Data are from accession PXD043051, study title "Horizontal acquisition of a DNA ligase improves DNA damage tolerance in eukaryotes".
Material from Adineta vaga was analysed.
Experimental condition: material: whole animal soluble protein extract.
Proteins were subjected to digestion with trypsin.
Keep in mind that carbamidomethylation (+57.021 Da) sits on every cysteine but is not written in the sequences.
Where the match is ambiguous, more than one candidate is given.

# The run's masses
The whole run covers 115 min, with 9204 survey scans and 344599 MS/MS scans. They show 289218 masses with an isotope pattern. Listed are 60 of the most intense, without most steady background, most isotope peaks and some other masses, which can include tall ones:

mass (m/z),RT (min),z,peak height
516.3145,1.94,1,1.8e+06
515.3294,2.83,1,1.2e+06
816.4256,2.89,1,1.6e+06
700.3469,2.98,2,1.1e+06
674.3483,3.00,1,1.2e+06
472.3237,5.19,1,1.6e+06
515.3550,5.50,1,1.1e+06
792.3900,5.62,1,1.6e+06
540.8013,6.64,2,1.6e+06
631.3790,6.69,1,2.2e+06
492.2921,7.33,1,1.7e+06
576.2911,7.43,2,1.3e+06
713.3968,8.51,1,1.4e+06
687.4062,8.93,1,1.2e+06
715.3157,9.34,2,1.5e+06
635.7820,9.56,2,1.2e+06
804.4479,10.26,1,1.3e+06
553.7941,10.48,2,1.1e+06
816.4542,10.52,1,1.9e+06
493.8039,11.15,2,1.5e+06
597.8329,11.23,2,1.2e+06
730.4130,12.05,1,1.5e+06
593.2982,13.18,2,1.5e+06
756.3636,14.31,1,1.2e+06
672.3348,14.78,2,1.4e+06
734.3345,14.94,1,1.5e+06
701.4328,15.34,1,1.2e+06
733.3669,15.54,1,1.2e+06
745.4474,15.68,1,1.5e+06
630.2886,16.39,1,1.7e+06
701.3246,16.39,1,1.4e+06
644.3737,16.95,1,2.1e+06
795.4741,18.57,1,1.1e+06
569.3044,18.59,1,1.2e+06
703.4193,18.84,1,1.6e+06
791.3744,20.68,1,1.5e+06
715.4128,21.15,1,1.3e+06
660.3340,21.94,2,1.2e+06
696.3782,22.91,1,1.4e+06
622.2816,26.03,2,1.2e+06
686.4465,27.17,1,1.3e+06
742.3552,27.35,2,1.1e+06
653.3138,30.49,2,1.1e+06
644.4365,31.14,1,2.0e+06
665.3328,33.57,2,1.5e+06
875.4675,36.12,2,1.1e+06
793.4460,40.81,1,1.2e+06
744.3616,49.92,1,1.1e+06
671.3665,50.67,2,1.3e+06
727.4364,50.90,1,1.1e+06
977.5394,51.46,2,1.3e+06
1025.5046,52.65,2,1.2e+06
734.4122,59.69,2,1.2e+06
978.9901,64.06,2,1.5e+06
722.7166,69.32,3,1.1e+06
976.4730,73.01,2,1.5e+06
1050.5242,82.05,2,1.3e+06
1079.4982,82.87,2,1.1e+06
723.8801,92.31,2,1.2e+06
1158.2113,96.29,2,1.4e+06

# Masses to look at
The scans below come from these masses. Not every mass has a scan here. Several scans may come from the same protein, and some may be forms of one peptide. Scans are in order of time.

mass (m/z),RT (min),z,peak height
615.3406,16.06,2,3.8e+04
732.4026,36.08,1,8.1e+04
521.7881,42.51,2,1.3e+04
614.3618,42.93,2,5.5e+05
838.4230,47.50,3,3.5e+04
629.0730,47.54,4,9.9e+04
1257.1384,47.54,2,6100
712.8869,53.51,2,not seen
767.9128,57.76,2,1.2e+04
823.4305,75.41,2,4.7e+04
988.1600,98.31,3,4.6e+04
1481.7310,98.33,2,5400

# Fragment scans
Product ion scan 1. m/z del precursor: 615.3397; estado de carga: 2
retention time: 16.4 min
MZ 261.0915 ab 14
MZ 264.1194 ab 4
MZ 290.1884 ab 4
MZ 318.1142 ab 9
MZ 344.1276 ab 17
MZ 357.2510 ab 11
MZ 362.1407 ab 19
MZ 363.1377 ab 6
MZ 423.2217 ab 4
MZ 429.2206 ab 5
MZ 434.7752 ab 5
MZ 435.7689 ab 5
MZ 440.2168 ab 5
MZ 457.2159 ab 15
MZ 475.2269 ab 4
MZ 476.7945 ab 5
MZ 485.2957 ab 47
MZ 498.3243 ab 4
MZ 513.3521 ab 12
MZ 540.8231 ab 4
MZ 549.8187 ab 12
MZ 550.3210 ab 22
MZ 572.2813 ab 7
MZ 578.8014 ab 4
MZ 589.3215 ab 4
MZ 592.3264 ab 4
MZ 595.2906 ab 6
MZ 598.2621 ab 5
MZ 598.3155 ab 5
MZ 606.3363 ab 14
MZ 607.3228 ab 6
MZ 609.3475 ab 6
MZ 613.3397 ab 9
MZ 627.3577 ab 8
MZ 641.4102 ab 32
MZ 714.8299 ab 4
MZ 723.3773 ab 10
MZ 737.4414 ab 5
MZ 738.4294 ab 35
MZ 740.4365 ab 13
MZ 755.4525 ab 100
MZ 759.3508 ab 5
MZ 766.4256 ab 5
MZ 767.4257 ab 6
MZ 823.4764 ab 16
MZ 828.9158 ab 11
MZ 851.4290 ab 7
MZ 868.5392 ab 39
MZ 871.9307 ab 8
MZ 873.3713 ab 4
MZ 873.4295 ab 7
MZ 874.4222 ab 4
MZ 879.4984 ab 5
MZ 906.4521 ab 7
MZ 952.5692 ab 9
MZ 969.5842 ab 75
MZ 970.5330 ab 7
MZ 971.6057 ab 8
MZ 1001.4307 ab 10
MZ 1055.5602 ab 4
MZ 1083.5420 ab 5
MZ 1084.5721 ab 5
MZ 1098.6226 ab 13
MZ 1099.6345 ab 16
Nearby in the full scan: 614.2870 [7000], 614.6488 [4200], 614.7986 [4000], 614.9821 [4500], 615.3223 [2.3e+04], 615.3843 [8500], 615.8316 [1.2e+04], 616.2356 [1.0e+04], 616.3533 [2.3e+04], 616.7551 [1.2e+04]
Fragment annotation:
357.2510: y3+ +PIK
513.3521: y4+ +R
641.4102: y5+ +Q
755.4525: y6+ +N
868.5392: y7+ +L
434.7752: y7++
969.5842: y8+ +T
485.2957: y8++
1098.6226: y9+ +E
549.8187: y9++
261.0915: b2+ +ME
362.1407: b3+ +T
475.2269: b4+ +L
873.4295: b7+ +NQR
738.4294: y6-NH3+
952.5692: y8-NH3+
344.1276: b3-H2O+
457.2159: b4-H2O+
606.3363: precursor-H2O++
1099.6345: y9+ M+1
Matches:
1. METLNQRPIK [almost certain]

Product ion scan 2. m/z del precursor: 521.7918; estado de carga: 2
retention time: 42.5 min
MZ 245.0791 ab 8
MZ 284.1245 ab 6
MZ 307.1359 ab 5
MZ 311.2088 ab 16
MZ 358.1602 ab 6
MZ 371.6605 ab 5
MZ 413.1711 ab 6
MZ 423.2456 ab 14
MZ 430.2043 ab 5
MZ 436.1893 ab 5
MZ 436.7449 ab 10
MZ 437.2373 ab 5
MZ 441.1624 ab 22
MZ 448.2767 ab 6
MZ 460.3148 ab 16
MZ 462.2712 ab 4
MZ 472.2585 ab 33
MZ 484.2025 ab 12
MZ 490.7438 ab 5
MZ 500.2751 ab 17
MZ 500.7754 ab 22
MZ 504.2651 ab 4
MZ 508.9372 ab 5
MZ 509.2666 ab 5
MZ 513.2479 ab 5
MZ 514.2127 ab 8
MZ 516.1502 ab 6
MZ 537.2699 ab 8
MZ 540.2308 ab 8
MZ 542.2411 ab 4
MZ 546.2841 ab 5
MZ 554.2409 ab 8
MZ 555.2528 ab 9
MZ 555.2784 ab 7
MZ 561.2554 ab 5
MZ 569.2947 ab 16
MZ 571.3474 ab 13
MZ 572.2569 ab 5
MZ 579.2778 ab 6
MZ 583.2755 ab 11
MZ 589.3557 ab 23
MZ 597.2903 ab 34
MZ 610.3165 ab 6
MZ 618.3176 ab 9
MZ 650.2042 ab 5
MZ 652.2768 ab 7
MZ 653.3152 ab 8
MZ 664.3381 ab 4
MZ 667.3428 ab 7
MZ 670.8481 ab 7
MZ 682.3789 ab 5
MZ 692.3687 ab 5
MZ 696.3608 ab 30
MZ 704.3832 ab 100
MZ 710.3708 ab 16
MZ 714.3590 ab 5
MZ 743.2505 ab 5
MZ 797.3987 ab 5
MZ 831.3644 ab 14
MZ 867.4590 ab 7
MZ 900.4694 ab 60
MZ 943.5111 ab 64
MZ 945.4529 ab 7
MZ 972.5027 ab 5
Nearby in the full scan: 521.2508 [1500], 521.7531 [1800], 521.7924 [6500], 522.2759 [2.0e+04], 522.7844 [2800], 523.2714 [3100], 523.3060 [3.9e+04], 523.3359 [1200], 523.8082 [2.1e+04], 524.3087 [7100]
Fragment annotation:
460.3148: y4+
589.3557: y5+ +E
704.3832: y6+ +D
436.7449: y8++ +S(-18.01)V
943.5111: y9+ +A
472.2585: y9++
583.2755: b6+
696.3608: b7+ +L
571.3474: y5-H2O+
555.2784: a6+
284.1245: internal S(-18.01)VD
358.1602: internal DEL
413.1711: internal S(-18.01)VDE
Matches:
1. VAS(-18.01)VDELISK [highly likely]

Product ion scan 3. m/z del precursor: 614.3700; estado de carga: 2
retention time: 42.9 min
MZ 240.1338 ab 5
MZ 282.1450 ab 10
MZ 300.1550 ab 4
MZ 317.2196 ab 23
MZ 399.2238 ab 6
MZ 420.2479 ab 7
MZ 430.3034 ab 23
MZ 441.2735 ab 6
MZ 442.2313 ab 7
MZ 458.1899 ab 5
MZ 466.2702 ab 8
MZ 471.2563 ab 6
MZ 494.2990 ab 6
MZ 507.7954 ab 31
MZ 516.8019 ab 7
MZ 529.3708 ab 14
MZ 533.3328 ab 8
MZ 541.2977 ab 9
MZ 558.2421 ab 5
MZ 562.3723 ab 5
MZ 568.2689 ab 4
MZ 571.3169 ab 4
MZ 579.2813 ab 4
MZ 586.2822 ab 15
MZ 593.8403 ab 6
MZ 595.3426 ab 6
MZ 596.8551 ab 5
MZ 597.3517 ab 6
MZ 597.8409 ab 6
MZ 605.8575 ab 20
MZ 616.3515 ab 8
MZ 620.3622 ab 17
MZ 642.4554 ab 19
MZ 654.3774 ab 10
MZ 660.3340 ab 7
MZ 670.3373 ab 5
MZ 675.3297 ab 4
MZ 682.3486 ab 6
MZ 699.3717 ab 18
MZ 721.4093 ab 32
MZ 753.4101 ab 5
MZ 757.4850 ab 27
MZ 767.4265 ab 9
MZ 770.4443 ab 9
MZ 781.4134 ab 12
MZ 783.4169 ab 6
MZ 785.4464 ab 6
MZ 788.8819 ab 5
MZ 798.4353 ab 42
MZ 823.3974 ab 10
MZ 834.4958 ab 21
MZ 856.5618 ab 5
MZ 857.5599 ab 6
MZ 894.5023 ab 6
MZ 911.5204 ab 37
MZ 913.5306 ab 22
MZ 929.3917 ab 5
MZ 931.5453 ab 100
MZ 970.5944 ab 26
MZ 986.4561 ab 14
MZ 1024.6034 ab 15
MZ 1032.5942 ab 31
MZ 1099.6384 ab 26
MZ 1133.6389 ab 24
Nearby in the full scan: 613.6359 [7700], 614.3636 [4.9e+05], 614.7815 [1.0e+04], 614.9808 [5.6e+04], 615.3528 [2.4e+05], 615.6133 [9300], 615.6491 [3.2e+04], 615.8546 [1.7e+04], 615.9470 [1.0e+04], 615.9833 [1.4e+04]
Fragment annotation:
317.2196: y3+ +LGK
430.3034: y4+ +L
529.3708: y5+ +V
642.4554: y6+ +L
757.4850: y7+ +D
970.5944: y9+ +NV
1099.6384: y10+ +E
471.2563: b4+
586.2822: b5+ +D
699.3717: b6+ +L
798.4353: b7+ +V
911.5204: b8+ +L
1024.6034: b9+ +L
240.1338: b2-H2O+
568.2689: b5-H2O+
781.4134: b7-NH3+
894.5023: b8-NH3+
770.4443: a7+
605.8575: precursor-NH3++
441.2735: internal DLVL
442.2313: internal NVDL
458.1899: internal ENVD
Matches:
1. KENVDLVLLGK [almost certain]

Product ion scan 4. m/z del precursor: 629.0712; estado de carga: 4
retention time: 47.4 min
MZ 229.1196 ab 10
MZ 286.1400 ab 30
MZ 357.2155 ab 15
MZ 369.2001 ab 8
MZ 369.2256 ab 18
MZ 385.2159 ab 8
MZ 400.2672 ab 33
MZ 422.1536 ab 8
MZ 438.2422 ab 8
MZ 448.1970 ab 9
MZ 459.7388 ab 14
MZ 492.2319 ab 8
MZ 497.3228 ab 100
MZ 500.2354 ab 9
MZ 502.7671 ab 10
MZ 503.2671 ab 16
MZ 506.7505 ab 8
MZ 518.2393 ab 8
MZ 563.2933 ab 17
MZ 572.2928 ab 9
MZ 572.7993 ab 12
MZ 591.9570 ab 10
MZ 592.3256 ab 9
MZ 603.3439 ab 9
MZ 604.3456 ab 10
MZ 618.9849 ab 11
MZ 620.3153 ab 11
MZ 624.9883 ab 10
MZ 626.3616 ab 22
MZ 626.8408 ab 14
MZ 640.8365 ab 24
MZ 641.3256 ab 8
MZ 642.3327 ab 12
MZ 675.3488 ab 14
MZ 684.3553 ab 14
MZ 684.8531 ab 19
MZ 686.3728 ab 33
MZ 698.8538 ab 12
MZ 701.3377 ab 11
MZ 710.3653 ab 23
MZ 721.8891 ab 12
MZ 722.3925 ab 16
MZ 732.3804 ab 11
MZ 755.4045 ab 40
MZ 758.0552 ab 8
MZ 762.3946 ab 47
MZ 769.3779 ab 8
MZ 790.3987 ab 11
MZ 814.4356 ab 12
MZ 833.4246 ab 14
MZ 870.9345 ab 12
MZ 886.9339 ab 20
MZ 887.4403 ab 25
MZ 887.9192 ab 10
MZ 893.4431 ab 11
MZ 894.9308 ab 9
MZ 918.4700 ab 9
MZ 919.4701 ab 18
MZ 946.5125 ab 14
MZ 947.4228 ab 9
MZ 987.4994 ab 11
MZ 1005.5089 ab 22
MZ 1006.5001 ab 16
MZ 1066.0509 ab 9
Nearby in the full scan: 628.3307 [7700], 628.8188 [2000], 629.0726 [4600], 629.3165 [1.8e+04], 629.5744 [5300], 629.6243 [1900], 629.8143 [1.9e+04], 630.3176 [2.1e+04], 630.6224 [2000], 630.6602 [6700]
Fragment annotation:
400.2672: y3+ +PKR
497.3228: y4+ +P
626.3616: y5+ +E
755.4045: y6+ +E
918.4700: y7+ +Y
459.7388: y7++
1005.5089: y8+ +S
641.3256: y10++ +YL
886.9339: y14++
710.3653: y17+++ +DIK
762.3946: y19+++ +GV
229.1196: b2+ +DL
286.1400: b3+ +G
385.2159: b4+ +V
500.2354: b5+ +D
369.2001: y6-H2O++
987.4994: y8-H2O+
870.9345: b15-H2O++
357.2155: a4+
422.1536: internal YEE
887.4403: y14++ M+1
Matches:
1. DLGVDIKPHQEYLSYEEPPKR [almost certain]

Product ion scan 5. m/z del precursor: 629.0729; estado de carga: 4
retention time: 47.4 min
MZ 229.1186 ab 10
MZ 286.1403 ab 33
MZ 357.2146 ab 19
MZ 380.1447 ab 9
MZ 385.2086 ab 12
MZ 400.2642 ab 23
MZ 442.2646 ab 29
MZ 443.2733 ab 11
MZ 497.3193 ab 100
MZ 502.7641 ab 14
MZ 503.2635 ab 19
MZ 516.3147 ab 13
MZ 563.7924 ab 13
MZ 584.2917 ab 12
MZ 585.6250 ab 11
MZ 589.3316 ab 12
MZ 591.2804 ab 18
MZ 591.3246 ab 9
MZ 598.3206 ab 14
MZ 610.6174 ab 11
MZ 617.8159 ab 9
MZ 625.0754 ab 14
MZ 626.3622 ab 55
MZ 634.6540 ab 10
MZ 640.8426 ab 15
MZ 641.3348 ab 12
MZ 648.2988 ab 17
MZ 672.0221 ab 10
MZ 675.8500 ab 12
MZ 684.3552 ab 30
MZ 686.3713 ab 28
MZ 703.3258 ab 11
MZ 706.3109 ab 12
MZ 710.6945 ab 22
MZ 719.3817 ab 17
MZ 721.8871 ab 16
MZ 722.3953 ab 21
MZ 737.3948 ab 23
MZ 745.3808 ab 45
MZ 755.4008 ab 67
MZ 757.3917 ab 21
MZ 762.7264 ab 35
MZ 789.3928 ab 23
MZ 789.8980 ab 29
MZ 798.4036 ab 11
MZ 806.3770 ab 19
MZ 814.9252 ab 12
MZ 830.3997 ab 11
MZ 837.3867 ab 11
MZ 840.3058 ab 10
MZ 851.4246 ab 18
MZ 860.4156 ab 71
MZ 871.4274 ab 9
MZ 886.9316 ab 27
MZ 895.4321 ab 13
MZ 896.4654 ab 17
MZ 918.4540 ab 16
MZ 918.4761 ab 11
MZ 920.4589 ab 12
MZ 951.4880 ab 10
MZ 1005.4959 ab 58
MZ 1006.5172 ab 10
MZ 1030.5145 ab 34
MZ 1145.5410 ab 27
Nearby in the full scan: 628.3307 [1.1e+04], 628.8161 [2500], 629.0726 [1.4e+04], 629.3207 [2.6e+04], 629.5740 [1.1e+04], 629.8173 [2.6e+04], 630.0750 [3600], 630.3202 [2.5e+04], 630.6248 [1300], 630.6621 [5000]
The same precursor as scan 4 and at about the same time. Shared peaks include scan 4's y3+, y4+, y5+, y6+, y7+, y8+, y10++ and y14++.
Fragment annotation:
400.2642: y3+ +PKR
497.3193: y4+ +P
626.3622: y5+ +E
755.4008: y6+ +E
918.4761: y7+ +Y
1005.4959: y8+ +S
503.2635: y8++
641.3348: y10++ +YL
886.9316: y14++
672.0221: y16+++ +IK
229.1186: b2+ +DL
286.1403: b3+ +G
385.2086: b4+ +V
798.4036: b14++
737.3948: y6-H2O+
789.3928: b14-H2O++
789.8980: b14-NH3++
871.4274: b15-NH3++
357.2146: a4+
380.1447: internal SYE
Matches:
1. DLGVDIKPHQEYLSYEEPPKR [almost certain]

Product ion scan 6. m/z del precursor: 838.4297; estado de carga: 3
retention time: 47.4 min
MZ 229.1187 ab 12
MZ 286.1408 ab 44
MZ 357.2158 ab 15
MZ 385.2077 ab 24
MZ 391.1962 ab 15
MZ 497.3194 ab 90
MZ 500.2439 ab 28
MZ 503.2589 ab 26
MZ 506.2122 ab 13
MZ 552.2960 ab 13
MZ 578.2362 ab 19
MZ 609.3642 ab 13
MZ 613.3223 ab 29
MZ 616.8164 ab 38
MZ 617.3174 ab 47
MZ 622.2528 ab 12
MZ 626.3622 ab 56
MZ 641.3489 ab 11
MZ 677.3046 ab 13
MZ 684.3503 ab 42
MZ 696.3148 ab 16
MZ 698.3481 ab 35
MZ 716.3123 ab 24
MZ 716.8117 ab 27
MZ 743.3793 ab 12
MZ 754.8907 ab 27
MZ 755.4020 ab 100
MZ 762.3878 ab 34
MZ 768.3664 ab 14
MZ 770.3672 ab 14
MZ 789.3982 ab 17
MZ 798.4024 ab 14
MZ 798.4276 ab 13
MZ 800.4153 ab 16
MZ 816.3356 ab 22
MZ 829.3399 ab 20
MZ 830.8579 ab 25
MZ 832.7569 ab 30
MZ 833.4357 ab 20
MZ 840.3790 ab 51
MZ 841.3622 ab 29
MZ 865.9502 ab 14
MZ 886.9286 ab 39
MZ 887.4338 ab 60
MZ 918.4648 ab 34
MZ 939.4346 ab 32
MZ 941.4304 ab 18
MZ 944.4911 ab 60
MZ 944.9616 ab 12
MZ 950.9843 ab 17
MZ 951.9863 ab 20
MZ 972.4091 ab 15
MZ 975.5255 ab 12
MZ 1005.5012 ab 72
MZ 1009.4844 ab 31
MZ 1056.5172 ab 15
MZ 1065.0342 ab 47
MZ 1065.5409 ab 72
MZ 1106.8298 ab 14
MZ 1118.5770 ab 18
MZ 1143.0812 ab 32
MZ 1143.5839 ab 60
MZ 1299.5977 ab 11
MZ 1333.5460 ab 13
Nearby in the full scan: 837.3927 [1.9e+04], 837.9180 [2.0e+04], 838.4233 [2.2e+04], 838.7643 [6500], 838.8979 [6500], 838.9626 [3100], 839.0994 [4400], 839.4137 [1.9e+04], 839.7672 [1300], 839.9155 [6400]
The same neutral mass as scan 5, in a different charge state and at about the same time. The peaks in common include that scan's b14++, y4+, y5+, y6+, y7+, y8+, y8++ and y14++.
Fragment annotation:
497.3194: y4+
626.3622: y5+ +E
755.4020: y6+ +E
918.4648: y7+ +Y
1005.5012: y8+ +S
503.2589: y8++
1118.5770: y9+ +L
886.9286: y14++
950.9843: y15++ +K
1065.0342: y17++ +DI
743.3793: y18+++ +V
1143.0812: y19++ +G
762.3878: y19+++
229.1187: b2+ +DL
286.1408: b3+ +G
385.2077: b4+ +V
613.3223: b6+ +DI
975.5255: b9+ +KPH
552.2960: b10++ +Q
616.8164: b11++ +E
698.3481: b12++ +Y
754.8907: b13++ +L
798.4024: b14++ +S
1056.5172: y17-NH3++
789.3982: b14-H2O++
357.2158: a4+
832.7569: precursor-NH3+++
768.3664: internal PHQEYL
617.3174: b11++ M+1
887.4338: y14++ M+1
1065.5409: y17++ M+1
1143.5839: y19++ M+1
Matches:
1. DLGVDIKPHQEYLSYEEPPKR [almost certain]

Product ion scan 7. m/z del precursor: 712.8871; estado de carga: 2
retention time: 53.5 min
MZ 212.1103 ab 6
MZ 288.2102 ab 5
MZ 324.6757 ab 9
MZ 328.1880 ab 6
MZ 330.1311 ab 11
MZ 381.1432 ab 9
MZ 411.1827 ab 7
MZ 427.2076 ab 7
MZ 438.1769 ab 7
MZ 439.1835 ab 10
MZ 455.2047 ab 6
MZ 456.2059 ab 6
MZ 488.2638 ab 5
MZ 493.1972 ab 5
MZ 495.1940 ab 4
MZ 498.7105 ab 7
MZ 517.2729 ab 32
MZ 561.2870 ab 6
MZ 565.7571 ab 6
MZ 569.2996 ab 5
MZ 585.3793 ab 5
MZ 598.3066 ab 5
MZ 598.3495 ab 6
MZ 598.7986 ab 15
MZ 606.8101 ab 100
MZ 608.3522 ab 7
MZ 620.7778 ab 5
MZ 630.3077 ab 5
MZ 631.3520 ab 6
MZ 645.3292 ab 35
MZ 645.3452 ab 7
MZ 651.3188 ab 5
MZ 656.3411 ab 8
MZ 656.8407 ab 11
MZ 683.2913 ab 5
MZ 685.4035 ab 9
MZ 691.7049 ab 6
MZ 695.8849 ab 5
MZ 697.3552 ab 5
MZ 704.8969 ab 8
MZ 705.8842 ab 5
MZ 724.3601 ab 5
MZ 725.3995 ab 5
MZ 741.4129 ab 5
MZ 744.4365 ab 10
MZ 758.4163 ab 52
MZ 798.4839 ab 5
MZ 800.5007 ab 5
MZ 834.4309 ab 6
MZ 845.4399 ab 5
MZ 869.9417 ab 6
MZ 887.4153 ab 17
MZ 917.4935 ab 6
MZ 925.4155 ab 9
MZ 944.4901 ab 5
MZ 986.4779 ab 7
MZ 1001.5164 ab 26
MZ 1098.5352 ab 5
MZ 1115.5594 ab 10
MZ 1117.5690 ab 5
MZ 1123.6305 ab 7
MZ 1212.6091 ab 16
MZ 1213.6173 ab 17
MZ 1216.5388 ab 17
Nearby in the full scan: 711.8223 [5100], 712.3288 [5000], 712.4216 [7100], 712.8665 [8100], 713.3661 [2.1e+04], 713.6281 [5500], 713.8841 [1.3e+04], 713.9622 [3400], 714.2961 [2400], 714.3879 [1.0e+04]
Fragment annotation:
517.2729: y5+
645.3292: y6+ +Q
758.4163: y7+ +I
944.4901: y8+ +W
1001.5164: y9+ +G
1115.5594: y10+ +N
1212.6091: y11+ +P
606.8101: y11++
656.3411: y12++ +V
1098.5352: y10-NH3+
455.2047: internal PNGW
656.8407: y12++ M+1
1213.6173: y11+ M+1
Matches:
1. IVPNGWIQGGDIR [almost certain]

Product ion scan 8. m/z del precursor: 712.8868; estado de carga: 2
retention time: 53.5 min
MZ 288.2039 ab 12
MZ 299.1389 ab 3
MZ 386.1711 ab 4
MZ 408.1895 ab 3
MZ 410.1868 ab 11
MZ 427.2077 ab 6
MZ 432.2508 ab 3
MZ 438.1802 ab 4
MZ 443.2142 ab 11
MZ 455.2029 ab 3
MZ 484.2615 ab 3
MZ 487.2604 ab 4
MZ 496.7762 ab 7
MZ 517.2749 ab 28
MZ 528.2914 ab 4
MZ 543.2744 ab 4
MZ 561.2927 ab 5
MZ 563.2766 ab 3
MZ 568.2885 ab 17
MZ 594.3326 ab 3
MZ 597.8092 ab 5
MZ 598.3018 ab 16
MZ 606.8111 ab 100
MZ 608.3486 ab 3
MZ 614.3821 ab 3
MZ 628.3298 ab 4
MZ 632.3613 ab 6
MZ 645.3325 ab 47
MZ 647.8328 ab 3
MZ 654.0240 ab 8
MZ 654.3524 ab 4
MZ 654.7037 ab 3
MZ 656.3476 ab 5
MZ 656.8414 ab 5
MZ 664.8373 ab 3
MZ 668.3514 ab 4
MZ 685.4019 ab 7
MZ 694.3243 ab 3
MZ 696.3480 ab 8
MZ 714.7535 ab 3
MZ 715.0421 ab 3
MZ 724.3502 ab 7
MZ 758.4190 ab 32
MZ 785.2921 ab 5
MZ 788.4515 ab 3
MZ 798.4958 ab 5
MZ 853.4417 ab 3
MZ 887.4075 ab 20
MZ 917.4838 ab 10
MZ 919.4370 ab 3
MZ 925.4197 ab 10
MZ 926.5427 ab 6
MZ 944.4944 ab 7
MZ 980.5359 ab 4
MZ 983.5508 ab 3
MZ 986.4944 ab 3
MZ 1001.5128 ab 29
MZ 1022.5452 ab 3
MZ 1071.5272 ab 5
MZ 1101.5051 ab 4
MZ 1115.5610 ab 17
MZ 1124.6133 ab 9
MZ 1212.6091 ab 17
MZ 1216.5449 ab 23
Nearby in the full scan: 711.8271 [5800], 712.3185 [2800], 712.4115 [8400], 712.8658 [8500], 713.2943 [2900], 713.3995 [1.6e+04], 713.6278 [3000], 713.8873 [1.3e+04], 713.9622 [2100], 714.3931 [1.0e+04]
The same precursor as scan 7 and at about the same time. The peaks in common include that scan's y6+, y7+, y8+, y9+, y10+, y11+, y11++ and y12++.
Fragment annotation:
288.2039: y2+ +IR
517.2749: y5+ +GGD
645.3325: y6+ +Q
758.4190: y7+ +I
944.4944: y8+ +W
1001.5128: y9+ +G
1115.5610: y10+ +N
1212.6091: y11+ +P
606.8111: y11++
656.3476: y12++ +V
1022.5452: b10+
597.8092: y11-H2O++
598.3018: y11-NH3++
647.8328: y12-NH3++
455.2029: internal PNGW
568.2885: internal PNGWI
696.3480: internal PNGWIQ
Matches:
1. IVPNGWIQGGDIR [almost certain]
Likely also present: LETGVQIVVGTPGR/2 at m/z 713.41, with y5+ 487.2604, b6+ 628.3298, y7+ 685.4019, y9+ 926.5427

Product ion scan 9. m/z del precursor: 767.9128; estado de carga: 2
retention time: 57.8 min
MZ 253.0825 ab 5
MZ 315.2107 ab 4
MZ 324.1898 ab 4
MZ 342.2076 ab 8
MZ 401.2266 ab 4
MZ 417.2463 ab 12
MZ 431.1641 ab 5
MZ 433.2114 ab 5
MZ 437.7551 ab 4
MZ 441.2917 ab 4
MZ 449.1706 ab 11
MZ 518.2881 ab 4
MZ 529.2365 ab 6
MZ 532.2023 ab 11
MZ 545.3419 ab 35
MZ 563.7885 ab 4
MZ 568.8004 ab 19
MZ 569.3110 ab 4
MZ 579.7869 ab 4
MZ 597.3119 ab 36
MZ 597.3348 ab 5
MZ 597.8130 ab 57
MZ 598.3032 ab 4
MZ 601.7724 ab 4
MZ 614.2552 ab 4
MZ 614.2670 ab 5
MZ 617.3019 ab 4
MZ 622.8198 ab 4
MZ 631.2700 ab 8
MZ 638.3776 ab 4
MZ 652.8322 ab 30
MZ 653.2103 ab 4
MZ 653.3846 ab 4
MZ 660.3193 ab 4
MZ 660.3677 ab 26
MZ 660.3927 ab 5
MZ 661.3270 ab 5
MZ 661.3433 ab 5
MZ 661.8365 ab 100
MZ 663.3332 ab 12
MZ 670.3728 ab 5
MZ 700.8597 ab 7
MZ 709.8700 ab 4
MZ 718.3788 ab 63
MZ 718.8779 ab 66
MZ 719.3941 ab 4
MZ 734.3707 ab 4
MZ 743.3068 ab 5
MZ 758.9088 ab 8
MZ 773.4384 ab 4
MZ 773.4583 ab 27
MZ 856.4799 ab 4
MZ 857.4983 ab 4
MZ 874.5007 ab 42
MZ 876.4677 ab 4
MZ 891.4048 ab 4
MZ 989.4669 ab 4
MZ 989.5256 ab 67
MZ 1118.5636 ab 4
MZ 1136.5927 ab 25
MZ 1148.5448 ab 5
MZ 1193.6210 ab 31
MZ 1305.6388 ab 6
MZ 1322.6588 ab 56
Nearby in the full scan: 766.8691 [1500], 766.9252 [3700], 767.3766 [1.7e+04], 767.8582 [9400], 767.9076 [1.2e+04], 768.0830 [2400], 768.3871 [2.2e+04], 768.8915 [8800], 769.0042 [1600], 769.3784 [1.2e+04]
Fragment annotation: no assignments
Matches: unidentified

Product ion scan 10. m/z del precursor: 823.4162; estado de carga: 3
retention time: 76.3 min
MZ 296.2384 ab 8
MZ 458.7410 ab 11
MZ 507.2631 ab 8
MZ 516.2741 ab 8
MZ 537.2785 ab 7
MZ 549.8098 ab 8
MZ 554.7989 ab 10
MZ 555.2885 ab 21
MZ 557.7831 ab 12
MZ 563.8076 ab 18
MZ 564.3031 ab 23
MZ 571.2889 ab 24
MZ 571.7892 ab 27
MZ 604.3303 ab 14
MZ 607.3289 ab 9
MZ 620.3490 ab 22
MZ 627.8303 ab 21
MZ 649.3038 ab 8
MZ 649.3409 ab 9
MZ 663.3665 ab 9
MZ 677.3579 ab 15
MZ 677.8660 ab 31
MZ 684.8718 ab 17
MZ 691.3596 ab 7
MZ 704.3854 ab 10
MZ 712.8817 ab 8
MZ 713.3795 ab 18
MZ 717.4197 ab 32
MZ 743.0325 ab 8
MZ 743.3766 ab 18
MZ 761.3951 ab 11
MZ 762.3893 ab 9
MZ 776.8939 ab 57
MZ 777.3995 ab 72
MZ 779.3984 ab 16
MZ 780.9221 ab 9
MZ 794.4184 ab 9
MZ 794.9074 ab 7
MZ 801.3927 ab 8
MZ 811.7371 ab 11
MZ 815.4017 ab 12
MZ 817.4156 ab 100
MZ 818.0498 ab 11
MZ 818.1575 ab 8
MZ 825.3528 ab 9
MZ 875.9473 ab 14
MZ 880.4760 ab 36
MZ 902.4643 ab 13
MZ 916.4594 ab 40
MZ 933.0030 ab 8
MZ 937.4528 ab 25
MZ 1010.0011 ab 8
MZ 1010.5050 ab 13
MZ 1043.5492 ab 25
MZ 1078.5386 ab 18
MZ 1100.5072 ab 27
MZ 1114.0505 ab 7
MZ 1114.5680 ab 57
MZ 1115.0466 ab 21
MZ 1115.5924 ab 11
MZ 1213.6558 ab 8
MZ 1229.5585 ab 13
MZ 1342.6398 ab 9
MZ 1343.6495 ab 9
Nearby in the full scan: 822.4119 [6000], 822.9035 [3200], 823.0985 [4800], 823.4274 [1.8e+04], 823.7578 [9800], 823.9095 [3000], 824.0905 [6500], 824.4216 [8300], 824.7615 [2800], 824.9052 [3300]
Fragment annotation:
937.4528: y7+
1100.5072: y8+ +Y
1229.5585: y9+ +E
1342.6398: y10+ +L
776.8939: y12++ +PL
1010.0011: y16++
1078.5386: y17++ +H
1114.0505: y18++ +A
743.0325: y18+++
537.2785: b5+
779.3984: b7+ +EL
916.4594: b8+ +H
458.7410: b8++
507.2631: b9++ +P
563.8076: b10++ +L
620.3490: b11++ +L
684.8718: b12++ +E
604.3303: y5-H2O+
649.3038: b6-NH3+
761.3951: b7-H2O+
762.3893: b7-NH3+
554.7989: b10-H2O++
555.2885: b10-NH3++
817.4156: precursor-H2O+++
777.3995: y12++ M+1
1010.5050: y16++ M+1
1343.6495: y10+ M+1
Matches:
1. QIAHSELHPLLEYD(+14.02)WNSFVR [highly likely]

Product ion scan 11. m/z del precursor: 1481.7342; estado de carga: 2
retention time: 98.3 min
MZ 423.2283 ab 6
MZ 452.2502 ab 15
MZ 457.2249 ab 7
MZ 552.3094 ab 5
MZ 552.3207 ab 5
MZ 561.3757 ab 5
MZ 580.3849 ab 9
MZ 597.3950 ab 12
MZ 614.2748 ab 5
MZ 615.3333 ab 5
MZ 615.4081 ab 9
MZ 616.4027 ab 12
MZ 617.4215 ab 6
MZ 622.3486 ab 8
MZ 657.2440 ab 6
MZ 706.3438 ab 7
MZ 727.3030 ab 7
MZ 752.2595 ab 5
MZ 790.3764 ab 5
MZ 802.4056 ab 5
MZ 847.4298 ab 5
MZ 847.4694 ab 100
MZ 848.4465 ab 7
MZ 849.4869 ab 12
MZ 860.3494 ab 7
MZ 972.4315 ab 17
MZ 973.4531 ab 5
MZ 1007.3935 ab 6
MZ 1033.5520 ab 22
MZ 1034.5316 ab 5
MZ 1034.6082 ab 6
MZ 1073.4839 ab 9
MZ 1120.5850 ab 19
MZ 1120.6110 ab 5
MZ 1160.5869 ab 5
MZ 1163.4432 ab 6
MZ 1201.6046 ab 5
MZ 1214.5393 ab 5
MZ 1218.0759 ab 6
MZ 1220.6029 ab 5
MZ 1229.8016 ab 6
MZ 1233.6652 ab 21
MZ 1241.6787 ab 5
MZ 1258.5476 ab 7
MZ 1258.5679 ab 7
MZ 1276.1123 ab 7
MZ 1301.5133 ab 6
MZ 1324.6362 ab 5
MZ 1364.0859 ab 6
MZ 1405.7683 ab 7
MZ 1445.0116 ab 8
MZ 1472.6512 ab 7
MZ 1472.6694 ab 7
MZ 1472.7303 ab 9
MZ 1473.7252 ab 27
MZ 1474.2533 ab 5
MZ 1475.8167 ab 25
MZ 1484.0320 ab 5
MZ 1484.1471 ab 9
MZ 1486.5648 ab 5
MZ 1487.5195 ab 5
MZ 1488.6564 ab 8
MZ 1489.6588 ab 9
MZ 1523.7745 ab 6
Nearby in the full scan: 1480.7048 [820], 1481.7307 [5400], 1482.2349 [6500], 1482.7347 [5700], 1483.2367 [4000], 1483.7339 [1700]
Fragment annotation:
452.2502: y4+
622.3486: y6+ +AV
847.4694: y8+ +PQ
1033.5520: y9+ +W
1120.5850: y10+ +S
1233.6652: y11+ +L
1160.5869: y22++
972.4315: b9+
1073.4839: b10+ +T
1258.5476: b12+ +GQ
1488.6564: b14+ +MV
1324.6362: y25-NH3++
1472.7303: precursor-H2O++
1489.6588: b14+ M+1
Matches:
1. LAIDDDSNQTGQMVAGLLSWPQAVFASK [highly likely]

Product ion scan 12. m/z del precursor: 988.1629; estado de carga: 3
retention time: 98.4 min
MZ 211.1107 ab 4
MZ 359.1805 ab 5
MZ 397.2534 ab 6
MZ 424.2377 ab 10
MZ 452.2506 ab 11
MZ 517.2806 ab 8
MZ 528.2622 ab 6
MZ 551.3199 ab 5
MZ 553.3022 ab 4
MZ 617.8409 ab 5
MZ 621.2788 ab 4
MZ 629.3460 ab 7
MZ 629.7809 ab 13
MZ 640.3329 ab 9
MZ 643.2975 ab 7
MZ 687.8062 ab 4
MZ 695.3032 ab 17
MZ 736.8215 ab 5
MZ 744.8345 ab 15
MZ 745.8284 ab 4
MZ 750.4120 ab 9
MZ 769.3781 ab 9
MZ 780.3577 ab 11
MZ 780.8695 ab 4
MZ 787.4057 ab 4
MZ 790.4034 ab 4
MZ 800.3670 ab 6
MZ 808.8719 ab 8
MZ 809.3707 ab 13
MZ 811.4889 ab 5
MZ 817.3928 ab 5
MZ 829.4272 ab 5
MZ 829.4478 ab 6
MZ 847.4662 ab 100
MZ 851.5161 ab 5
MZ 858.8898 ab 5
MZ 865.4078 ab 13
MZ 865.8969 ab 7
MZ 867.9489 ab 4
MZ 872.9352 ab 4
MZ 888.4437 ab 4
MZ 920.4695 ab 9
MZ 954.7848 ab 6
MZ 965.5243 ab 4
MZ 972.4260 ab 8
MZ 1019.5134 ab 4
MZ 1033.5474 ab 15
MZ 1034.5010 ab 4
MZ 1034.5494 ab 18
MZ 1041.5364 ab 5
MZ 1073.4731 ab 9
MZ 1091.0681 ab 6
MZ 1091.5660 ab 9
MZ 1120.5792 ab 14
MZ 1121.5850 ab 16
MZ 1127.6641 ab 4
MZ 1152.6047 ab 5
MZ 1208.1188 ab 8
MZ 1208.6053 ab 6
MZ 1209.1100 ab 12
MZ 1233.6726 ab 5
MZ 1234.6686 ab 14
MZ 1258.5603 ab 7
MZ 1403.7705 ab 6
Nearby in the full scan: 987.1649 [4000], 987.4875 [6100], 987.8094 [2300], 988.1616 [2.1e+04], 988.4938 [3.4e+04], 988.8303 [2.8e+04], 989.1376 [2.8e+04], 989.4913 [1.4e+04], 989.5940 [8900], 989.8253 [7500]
The same neutral mass as scan 11, at another charge and at about the same time. Shared peaks include that scan's b9+, b10+, b12+, y4+, y8+, y9+, y10+ and y11+.
Fragment annotation:
452.2506: y4+
551.3199: y5+ +V
750.4120: y7+ +QA
847.4662: y8+ +P
424.2377: y8++
1033.5474: y9+ +W
517.2806: y9++
1120.5792: y10+ +S
1233.6726: y11+ +L
1403.7705: y13+ +GL
528.2622: b5+
643.2975: b6+ +D
972.4260: b9+ +SNQ
1073.4731: b10+ +T
1258.5603: b12+ +GQ
829.4478: y8-H2O+
1209.1100: y23-H2O++
1034.5494: y9+ M+1
1121.5850: y10+ M+1
Matches:
1. LAIDDDSNQTGQMVAGLLSWPQAVFASK [highly likely]

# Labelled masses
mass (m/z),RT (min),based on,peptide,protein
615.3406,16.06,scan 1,METLNQRPIK,a variant or close relative of PPIase cyclophilin-type domain-containing protein (A0A815YAH7)
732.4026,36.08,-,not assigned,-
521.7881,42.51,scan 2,VAS(-18.01)VDELISK,Electron transfer flavoprotein subunit beta (A0A815ETC2)
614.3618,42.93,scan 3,KENVDLVLLGK,Electron transfer flavoprotein subunit beta (A0A815ETC2)
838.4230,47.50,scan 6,DLGVDIKPHQEYLSYEEPPKR,Electron transfer flavoprotein subunit beta (A0A815ETC2)
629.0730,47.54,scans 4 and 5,DLGVDIKPHQEYLSYEEPPKR,Electron transfer flavoprotein subunit beta (A0A815ETC2)
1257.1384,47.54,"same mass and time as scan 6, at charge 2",DLGVDIKPHQEYLSYEEPPKR,Electron transfer flavoprotein subunit beta (A0A815ETC2)
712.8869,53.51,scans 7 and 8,IVPNGWIQGGDIR,PPIase cyclophilin-type domain-containing protein (A0A815YAH7)
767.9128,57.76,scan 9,not assigned,-
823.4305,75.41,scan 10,QIAHSELHPLLEYD(+14.02)WNSFVR,PPIase cyclophilin-type domain-containing protein (A0A815YAH7)
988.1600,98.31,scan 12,LAIDDDSNQTGQMVAGLLSWPQAVFASK,Electron transfer flavoprotein subunit beta (A0A815ETC2)
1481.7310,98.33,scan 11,LAIDDDSNQTGQMVAGLLSWPQAVFASK,Electron transfer flavoprotein subunit beta (A0A815ETC2)

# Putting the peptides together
- Scans 1, 7, 8 and 10: 3 peptides of PPIase cyclophilin-type domain-containing protein (EDS130_LOCUS11414, A0A815YAH7, Adineta ricciae) or of its close relatives.
- Scans 2, 3, 4, 5, 6, 11 and 12: 4 peptides of Electron transfer flavoprotein subunit beta (EDS130_LOCUS31562, A0A815ETC2, Adineta ricciae). These scans cover residues 113-151, 212-232 and 238-247 of its 254 residues.